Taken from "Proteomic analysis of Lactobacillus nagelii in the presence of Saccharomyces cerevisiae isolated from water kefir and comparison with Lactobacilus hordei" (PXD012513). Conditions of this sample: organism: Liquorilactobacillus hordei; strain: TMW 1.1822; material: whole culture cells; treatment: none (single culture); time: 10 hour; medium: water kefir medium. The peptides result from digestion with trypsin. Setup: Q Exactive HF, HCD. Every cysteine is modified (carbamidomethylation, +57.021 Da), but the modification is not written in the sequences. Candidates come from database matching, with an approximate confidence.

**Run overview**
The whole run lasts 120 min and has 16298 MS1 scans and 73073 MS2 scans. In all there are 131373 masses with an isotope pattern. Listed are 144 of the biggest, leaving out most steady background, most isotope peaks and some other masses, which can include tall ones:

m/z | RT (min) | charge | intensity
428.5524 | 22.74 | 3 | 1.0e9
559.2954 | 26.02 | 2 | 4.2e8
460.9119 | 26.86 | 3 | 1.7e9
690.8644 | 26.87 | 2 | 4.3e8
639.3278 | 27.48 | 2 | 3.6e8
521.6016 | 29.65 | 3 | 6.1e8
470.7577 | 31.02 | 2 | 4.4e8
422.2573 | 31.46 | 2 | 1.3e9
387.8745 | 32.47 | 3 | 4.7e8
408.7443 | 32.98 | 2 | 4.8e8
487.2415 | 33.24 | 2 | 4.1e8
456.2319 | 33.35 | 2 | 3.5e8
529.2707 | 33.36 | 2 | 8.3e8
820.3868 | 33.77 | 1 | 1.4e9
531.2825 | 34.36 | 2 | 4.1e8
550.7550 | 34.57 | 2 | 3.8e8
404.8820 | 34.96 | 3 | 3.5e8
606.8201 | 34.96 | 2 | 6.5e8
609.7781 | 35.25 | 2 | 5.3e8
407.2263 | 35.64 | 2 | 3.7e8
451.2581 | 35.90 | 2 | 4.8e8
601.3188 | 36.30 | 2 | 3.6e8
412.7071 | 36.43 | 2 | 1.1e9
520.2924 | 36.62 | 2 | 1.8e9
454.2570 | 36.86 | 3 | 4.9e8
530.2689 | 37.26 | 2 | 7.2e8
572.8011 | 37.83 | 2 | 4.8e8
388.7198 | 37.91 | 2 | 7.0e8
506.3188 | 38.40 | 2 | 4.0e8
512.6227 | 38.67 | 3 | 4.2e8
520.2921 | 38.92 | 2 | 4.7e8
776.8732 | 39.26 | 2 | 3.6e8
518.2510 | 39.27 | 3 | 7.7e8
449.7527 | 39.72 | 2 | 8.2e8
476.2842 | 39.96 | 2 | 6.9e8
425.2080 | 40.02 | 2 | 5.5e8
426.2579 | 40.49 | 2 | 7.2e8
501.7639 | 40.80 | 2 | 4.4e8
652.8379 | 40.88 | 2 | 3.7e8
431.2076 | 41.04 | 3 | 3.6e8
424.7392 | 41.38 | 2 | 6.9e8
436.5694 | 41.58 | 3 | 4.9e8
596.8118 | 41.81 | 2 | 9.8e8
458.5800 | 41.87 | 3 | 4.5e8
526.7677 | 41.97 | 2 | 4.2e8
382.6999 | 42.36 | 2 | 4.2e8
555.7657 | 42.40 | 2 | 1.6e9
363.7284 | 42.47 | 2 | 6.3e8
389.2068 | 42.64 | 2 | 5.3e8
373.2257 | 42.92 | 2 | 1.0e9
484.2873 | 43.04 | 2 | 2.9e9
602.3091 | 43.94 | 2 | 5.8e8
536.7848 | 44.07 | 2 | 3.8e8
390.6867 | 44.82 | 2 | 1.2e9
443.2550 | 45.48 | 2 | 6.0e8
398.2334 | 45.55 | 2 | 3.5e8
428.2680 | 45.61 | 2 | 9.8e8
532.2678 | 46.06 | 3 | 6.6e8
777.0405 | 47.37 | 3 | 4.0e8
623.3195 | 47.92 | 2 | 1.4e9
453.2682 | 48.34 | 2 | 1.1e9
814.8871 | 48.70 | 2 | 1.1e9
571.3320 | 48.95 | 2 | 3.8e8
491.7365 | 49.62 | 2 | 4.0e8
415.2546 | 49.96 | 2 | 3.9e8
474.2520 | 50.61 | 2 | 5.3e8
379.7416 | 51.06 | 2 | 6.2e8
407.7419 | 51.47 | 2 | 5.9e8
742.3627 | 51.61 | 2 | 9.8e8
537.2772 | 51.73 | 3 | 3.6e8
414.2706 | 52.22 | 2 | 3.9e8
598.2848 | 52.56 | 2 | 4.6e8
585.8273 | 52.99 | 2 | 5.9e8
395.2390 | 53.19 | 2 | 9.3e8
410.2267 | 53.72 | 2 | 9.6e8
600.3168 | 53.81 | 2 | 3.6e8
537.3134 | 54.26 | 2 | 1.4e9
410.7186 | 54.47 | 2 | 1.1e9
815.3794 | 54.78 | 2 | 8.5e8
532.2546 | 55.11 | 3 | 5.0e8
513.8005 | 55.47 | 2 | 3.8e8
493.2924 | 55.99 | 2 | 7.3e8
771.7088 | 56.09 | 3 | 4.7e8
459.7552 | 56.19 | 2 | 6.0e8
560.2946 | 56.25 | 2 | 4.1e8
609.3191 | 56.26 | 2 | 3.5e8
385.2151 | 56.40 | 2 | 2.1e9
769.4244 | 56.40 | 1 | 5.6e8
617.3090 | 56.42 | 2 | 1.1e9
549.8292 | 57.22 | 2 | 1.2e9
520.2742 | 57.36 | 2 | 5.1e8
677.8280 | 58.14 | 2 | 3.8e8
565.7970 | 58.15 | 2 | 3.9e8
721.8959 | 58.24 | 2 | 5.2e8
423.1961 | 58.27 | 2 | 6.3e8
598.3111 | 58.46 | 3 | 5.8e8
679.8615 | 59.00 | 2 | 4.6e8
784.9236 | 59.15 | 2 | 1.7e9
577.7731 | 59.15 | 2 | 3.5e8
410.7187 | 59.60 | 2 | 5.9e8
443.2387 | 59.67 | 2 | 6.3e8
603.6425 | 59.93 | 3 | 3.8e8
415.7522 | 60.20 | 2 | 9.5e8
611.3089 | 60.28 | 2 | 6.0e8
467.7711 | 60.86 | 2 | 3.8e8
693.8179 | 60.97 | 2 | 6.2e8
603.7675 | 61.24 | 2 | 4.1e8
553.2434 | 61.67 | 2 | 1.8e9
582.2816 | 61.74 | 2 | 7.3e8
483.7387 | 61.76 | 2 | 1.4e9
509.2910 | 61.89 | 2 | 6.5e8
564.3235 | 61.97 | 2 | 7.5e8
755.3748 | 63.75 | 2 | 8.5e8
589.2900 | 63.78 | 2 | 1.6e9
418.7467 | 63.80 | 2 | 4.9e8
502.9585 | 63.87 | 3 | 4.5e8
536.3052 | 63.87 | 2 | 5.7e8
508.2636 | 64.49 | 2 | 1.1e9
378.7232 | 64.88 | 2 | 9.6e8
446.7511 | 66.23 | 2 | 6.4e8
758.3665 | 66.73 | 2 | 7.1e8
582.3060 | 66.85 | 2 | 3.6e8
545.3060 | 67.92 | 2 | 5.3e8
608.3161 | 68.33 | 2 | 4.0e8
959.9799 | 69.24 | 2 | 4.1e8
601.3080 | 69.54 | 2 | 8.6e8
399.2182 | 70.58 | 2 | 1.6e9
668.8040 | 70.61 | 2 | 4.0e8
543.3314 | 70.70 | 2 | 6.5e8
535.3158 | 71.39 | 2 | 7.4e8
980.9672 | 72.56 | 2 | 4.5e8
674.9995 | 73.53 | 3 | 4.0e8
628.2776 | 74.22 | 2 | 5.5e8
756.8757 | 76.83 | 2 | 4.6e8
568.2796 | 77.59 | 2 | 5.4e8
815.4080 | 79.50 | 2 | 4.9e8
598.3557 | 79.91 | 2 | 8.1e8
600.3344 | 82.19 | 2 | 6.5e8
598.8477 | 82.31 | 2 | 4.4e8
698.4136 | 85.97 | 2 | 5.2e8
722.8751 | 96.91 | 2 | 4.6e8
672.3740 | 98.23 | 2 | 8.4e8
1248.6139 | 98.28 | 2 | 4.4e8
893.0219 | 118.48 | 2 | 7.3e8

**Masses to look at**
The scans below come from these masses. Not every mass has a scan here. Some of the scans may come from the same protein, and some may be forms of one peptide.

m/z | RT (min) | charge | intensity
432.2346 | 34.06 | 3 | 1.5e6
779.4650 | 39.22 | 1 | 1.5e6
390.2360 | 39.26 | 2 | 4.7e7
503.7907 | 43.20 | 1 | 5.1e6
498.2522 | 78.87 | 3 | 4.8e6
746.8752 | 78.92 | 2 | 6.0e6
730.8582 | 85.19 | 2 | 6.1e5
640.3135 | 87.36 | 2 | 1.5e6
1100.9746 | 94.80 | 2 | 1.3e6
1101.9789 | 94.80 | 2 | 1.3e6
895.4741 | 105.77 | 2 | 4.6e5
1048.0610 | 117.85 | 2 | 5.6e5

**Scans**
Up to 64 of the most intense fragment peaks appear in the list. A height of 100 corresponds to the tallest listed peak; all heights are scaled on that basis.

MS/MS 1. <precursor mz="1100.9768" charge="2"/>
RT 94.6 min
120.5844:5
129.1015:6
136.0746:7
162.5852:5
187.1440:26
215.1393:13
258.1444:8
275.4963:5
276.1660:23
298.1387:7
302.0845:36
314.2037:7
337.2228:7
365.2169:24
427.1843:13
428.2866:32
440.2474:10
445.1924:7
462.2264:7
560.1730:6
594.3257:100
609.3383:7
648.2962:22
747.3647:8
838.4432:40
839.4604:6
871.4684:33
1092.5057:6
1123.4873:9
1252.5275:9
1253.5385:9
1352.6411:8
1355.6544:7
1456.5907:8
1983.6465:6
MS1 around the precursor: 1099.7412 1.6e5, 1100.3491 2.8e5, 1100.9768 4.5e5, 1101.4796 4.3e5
Peak assignments: 276.17 -> y2+, 462.23 -> y4+, 648.30 -> y6+, 747.36 -> y7+, 1123.49 -> y10+, 1252.53 -> y11+, 445.19 -> b4+, 298.14 -> b3-H2O+, 427.18 -> b4-H2O+, 1253.54 -> y11+ 13C
Leading candidate: DVTEWNGFEFNDVGEADTR 0.90
From: Oxidoreductase (BSQ49_08400, A0A3Q8CMA5, Liquorilactobacillus hordei)

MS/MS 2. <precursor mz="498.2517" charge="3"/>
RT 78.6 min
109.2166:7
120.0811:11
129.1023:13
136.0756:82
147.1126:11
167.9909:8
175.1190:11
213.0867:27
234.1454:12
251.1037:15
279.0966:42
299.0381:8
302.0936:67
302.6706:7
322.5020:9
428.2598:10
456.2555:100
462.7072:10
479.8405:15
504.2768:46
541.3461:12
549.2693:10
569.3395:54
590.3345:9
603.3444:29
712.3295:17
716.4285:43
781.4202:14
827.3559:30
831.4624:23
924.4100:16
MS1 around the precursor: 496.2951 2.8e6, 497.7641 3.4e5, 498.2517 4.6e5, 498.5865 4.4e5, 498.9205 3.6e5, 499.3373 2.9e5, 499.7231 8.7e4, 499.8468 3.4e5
Peak assignments: 147.11 -> y1+, 234.15 -> y2+, 549.27 -> y4+, 712.33 -> y5+, 827.36 -> y6+, 924.41 -> y7+, 462.71 -> y7++, 456.26 -> b4+, 569.34 -> b5+, 781.42 -> b7+, 129.10 -> y1-H2O+, 428.26 -> a4+, 541.35 -> a5+, 213.09 -> int PD, 251.10 -> int DY-CO, 279.10 -> int DY, 136.08 -> imm Y
Leading candidate: GRLEIPDYWESK 0.99
From: Oxidoreductase (BSQ49_08400, A0A3Q8CMA5, Liquorilactobacillus hordei)

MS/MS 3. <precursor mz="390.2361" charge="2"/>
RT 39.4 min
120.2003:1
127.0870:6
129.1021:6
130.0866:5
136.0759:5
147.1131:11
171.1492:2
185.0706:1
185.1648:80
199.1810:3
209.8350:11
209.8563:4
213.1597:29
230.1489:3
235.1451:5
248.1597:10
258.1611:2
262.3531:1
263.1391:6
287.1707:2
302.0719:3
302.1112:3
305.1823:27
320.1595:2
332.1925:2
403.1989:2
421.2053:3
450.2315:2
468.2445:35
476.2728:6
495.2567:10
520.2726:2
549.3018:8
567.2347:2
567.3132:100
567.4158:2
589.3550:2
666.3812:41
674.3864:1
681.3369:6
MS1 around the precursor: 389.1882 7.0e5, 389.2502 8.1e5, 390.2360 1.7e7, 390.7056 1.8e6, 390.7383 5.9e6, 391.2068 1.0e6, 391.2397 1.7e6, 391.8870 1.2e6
Peak assignments: 147.11 -> y1+, 248.16 -> y2+, 305.18 -> y3+, 468.24 -> y4+, 567.31 -> y5+, 666.38 -> y6+, 213.16 -> b2+, 129.10 -> y1-H2O+, 130.09 -> y1-NH3+, 230.15 -> y2-H2O+, 287.17 -> y3-H2O+, 450.23 -> y4-H2O+, 549.30 -> y5-H2O+, 185.16 -> a2+, 235.15 -> int VY-CO, 263.14 -> int VY, 320.16 -> int VYG, 421.21 -> int VYGT, 136.08 -> imm Y
Leading candidate: IVVYGTK 0.99
From: Oxidoreductase (BSQ49_08400, A0A3Q8CMA5, Liquorilactobacillus hordei)

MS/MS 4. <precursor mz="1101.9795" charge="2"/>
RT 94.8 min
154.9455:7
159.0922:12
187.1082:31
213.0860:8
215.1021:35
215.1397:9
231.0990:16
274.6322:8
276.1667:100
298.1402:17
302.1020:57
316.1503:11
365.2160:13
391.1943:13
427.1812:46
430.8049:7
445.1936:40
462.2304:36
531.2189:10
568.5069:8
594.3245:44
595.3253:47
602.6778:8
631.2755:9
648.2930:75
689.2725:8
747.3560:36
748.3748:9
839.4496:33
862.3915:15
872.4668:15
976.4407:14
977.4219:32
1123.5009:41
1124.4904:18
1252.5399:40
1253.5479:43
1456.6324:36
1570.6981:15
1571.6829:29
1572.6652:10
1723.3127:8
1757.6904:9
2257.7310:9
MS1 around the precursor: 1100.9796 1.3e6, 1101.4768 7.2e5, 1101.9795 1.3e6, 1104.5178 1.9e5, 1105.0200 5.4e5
Peak assignments: 276.17 -> y2+, 391.19 -> y3+, 462.23 -> y4+, 648.29 -> y6+, 747.36 -> y7+, 862.39 -> y8+, 976.44 -> y9+, 1123.50 -> y10+, 1252.54 -> y11+, 1456.63 -> y13+, 215.10 -> b2+, 316.15 -> b3+, 445.19 -> b4+, 631.28 -> b5+, 298.14 -> b3-H2O+, 427.18 -> b4-H2O+, 187.11 -> a2+, 213.09 -> int TE-H2O, 231.10 -> int TE, 531.22 -> int TEWN, 159.09 -> imm W, 1253.55 -> y11+ 13C
Leading candidate: DVTEWNGFEFNDVGEADTR picked at isotope +2 0.95
From: Oxidoreductase (BSQ49_08400, A0A3Q8CMA5, Liquorilactobacillus hordei)

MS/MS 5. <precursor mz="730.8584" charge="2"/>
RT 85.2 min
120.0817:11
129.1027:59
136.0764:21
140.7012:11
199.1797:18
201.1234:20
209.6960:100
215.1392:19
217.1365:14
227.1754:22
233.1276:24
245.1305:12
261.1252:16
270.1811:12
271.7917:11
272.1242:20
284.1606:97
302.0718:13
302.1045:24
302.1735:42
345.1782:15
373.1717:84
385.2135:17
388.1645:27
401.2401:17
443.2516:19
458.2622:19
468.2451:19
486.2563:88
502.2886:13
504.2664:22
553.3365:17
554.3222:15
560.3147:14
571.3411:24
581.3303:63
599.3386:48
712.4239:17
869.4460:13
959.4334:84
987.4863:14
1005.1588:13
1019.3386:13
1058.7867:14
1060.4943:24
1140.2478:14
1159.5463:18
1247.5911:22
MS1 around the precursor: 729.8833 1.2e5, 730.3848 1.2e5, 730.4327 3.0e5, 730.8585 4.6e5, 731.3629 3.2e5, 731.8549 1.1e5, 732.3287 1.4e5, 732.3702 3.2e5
Peak assignments: 388.16 -> y3+, 959.43 -> y8+, 1060.49 -> y9+, 1159.55 -> y10+, 302.17 -> b3+, 401.24 -> b4+, 502.29 -> b5+, 599.34 -> b6+, 284.16 -> b3-H2O+, 581.33 -> b6-H2O+
Leading candidate: STIVTPELTMHTM 0.80
From: Oxidoreductase (BSQ49_08400, A0A3Q8CMA5, Liquorilactobacillus hordei), if the peptide is right

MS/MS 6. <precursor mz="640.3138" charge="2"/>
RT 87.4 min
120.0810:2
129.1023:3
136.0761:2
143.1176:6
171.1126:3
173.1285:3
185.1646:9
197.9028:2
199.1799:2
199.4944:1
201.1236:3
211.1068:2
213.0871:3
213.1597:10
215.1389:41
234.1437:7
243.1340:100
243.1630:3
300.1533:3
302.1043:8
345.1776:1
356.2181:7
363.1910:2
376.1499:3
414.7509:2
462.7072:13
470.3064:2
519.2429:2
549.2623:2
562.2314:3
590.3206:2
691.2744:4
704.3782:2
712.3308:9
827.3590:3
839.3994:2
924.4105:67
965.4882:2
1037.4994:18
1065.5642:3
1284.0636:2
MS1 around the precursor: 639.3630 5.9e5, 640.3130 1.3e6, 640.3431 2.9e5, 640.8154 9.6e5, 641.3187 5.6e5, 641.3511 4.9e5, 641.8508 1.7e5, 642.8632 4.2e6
Against scan 2, the neutral mass is about 213.12 Da lighter. Shared peaks include that scan's y2+, y4+, y5+, y6+, y7+ and y7++. Moved by the same mass: that scan's b4+ to 243.13 (b2+ here), b5+ to 356.22 (b3+ here).
Peak assignments: 234.14 -> y2+, 363.19 -> y3+, 549.26 -> y4+, 712.33 -> y5+, 827.36 -> y6+, 924.41 -> y7+, 462.71 -> y7++, 1037.50 -> y8+, 519.24 -> y8++, 243.13 -> b2+, 356.22 -> b3+, 129.10 -> y1-H2O+, 345.18 -> y3-H2O+, 215.14 -> a2+, 213.09 -> int PD, 376.15 -> int PDY, 562.23 -> int PDYW, 691.27 -> int PDYWE, 136.08 -> imm Y
Leading candidate: LEIPDYWESK 0.99
From: Oxidoreductase (BSQ49_08400, A0A3Q8CMA5, Liquorilactobacillus hordei)

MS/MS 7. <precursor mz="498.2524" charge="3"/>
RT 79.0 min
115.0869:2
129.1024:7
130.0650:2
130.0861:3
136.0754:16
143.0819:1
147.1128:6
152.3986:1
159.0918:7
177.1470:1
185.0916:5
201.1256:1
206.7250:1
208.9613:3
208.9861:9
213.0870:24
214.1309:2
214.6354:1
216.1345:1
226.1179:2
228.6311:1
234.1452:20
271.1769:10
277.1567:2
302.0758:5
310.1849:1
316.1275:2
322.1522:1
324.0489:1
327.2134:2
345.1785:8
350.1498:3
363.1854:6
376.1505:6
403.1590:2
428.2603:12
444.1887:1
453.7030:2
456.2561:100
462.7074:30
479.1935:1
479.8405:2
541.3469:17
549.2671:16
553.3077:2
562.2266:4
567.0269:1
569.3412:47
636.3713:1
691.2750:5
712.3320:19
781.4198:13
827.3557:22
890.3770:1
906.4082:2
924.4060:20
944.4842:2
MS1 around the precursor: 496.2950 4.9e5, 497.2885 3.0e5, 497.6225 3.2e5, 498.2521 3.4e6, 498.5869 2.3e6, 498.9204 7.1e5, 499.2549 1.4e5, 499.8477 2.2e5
The same precursor as scan 2 and at about the same time. The peaks in common include that scan's b7+, y1+, y2+, y4+, y5+, y6+, y7+ and y7++.
Peak assignments: 147.11 -> y1+, 234.15 -> y2+, 363.19 -> y3+, 549.27 -> y4+, 712.33 -> y5+, 827.36 -> y6+, 924.41 -> y7+, 462.71 -> y7++, 214.13 -> b2+, 327.21 -> b3+, 456.26 -> b4+, 228.63 -> b4++, 569.34 -> b5+, 781.42 -> b7+, 944.48 -> b8+, 129.10 -> y1-H2O+, 130.09 -> y1-NH3+, 216.13 -> y2-H2O+, 345.18 -> y3-H2O+, 906.41 -> y7-H2O+, 453.70 -> y7-H2O++, 310.18 -> b3-NH3+, 428.26 -> a4+, 541.35 -> a5+, 185.09 -> int PD-CO, 213.09 -> int PD, 316.13 -> int WE, 322.15 -> int YW-CO, 350.15 -> int YW, 376.15 -> int PDY, 403.16 -> int WES, 479.19 -> int YWE, 562.23 -> int PDYW, 691.28 -> int PDYWE, 136.08 -> imm Y, 159.09 -> imm W
Leading candidate: GRLEIPDYWESK 0.99
From: Oxidoreductase (BSQ49_08400, A0A3Q8CMA5, Liquorilactobacillus hordei)

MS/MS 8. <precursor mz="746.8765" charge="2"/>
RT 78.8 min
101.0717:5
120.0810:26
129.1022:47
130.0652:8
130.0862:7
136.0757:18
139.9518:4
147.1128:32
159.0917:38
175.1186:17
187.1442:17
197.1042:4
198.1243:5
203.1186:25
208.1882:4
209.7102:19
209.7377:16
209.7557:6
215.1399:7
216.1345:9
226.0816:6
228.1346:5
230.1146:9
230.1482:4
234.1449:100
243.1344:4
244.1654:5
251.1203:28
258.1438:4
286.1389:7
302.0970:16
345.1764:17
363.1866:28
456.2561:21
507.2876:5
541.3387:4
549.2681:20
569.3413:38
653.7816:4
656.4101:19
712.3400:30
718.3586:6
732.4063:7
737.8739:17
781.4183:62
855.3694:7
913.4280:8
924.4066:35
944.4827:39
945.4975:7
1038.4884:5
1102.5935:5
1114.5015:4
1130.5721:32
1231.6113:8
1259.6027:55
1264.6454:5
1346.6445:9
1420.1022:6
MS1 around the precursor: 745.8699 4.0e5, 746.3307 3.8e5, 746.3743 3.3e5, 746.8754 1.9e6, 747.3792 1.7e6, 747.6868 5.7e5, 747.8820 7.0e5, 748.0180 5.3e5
The same neutral mass as scan 7, in a different charge state and at about the same time. The peaks in common include that scan's b5+, b7+, b8+, y1+, y2+, y3+, y4+ and y7+.
Peak assignments: 147.11 -> y1+, 234.14 -> y2+, 363.19 -> y3+, 549.27 -> y4+, 924.41 -> y7+, 718.36 -> y11++, 456.26 -> b4+, 569.34 -> b5+, 781.42 -> b7+, 944.48 -> b8+, 1130.57 -> b9+, 1259.60 -> b10+, 1346.64 -> b11+, 129.10 -> y1-H2O+, 130.09 -> y1-NH3+, 216.13 -> y2-H2O+, 345.18 -> y3-H2O+, 197.10 -> b2-NH3+, 1231.61 -> a10+, 737.87 -> precursor-H2O++, 215.14 -> int LE-CO, 243.13 -> int LE, 136.08 -> imm Y, 159.09 -> imm W
Leading candidate: GRLEIPDYWESK 0.99
From: Oxidoreductase (BSQ49_08400, A0A3Q8CMA5, Liquorilactobacillus hordei)

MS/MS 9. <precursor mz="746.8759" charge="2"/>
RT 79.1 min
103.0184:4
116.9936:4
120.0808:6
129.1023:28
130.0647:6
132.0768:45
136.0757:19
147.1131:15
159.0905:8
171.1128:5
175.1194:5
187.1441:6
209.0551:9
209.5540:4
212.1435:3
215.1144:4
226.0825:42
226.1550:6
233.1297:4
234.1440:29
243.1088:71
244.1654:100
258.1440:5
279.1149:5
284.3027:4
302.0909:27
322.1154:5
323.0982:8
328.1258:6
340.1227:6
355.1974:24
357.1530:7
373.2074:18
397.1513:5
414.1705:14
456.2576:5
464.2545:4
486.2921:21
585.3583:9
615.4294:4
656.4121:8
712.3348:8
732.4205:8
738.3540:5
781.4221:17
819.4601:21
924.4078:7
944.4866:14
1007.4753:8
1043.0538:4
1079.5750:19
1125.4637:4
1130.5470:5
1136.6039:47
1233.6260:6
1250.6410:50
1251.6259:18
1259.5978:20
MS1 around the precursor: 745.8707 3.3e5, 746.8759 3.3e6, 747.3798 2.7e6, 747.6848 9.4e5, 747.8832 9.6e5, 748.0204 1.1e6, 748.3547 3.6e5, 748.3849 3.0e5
Same precursor as scan 8 and at about the same time. Shared peaks include that scan's b4+, b7+, b8+, b9+, b10+, y1+, y2+ and y7+.
Peak assignments: 147.11 -> y1+, 234.14 -> y2+, 712.33 -> y5+, 924.41 -> y7+, 456.26 -> b4+, 781.42 -> b7+, 944.49 -> b8+, 1130.55 -> b9+, 1259.60 -> b10+, 129.10 -> y1-H2O+, 738.35 -> precursor-NH3++, 136.08 -> imm Y, 159.09 -> imm W
Leading candidate: GRLEIPDYWESK 0.98
From: Oxidoreductase (BSQ49_08400, A0A3Q8CMA5, Liquorilactobacillus hordei)

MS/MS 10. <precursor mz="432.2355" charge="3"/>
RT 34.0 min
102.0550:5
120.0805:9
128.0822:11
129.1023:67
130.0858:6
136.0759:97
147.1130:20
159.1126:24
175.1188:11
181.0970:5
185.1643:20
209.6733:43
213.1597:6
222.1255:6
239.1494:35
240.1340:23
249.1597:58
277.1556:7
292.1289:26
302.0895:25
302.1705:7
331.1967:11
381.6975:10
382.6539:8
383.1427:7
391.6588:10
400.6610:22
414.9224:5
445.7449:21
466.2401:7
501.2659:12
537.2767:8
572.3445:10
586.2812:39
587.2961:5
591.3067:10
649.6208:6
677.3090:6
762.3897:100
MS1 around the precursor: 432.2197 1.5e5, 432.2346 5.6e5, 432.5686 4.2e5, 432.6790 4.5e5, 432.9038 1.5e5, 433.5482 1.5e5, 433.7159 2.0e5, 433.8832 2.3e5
Peak assignments: 175.12 -> y1+, 466.24 -> y4+, 537.28 -> y5+, 762.39 -> y7+, 381.70 -> y7++, 445.74 -> y8++, 591.31 -> y10++, 277.16 -> b2+, 501.27 -> y9-NH3++, 249.16 -> a2+, 292.13 -> int YQ, 120.08 -> imm F, 136.08 -> imm Y
Leading candidate: IYQKPQASGFR 0.99
From: MarR family transcriptional regulator (BSQ49_12055, A0A3Q8CAQ0, Liquorilactobacillus hordei)

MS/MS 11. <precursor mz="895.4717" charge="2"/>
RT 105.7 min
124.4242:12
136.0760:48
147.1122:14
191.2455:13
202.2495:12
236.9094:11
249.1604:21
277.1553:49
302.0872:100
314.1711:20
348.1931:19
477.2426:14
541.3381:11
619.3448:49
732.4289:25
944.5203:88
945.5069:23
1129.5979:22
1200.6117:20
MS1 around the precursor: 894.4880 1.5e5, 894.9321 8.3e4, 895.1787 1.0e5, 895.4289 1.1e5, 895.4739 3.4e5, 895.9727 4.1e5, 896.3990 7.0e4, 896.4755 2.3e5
Peak assignments: 147.11 -> y1+, 619.34 -> y5+, 732.43 -> y6+, 944.52 -> y8+, 1129.60 -> y10+, 1200.61 -> y11+, 277.16 -> b2+, 348.19 -> b3+, 477.24 -> b4+, 249.16 -> a2+, 314.17 -> int LAE, 136.08 -> imm Y
Leading candidate: YLAELAANPDLPDFIK 0.99
From: MarR family transcriptional regulator (BSQ49_12055, A0A3Q8CAQ0, Liquorilactobacillus hordei)

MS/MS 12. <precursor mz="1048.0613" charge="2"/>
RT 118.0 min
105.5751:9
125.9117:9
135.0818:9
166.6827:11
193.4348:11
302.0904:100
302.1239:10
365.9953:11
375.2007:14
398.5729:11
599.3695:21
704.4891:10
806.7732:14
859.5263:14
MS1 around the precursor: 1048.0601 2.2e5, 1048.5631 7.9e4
Peak assignments: 599.37 -> y5+, 859.53 -> y7+, 375.20 -> b3+
Leading candidate: NLFIM[Oxidation]ESQSAVFLPIIEK 0.60
From: Oxidoreductase (BSQ49_08400, A0A3Q8CMA5, Liquorilactobacillus hordei), if the peptide is right

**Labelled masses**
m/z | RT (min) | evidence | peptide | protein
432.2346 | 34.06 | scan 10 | IYQKPQASGFR | MarR family transcriptional regulator (A0A3Q8CAQ0)
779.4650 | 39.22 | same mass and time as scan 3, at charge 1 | IVVYGTK | Oxidoreductase (A0A3Q8CMA5)
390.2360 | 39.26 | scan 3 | IVVYGTK | Oxidoreductase (A0A3Q8CMA5)
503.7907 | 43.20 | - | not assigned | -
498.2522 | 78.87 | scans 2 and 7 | GRLEIPDYWESK | Oxidoreductase (A0A3Q8CMA5)
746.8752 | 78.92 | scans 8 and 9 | GRLEIPDYWESK | Oxidoreductase (A0A3Q8CMA5)
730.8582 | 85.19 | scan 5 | STIVTPELTMHTM (uncertain) | Oxidoreductase (A0A3Q8CMA5), if the peptide is right
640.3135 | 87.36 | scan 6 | LEIPDYWESK | Oxidoreductase (A0A3Q8CMA5)
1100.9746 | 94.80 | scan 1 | DVTEWNGFEFNDVGEADTR | Oxidoreductase (A0A3Q8CMA5)
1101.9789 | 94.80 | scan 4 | DVTEWNGFEFNDVGEADTR picked at isotope +2 | Oxidoreductase (A0A3Q8CMA5)
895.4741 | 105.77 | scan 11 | YLAELAANPDLPDFIK | MarR family transcriptional regulator (A0A3Q8CAQ0)
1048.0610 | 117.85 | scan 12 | NLFIM[Oxidation]ESQSAVFLPIIEK (uncertain) | Oxidoreductase (A0A3Q8CMA5), if the peptide is right

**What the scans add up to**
- Scans 1, 2, 3, 4, 6, 7, 8 and 9: 4 peptides of Oxidoreductase (BSQ49_08400, A0A3Q8CMA5, Liquorilactobacillus hordei). These scans cover residues 193-211 and 237-255 of its 324 residues. Scans 5 and 12 may belong here too.
- Scans 10 and 11: 2 peptides of MarR family transcriptional regulator (BSQ49_12055, A0A3Q8CAQ0, Liquorilactobacillus hordei). These scans cover residues 8-18 and 67-82 of its 116 residues.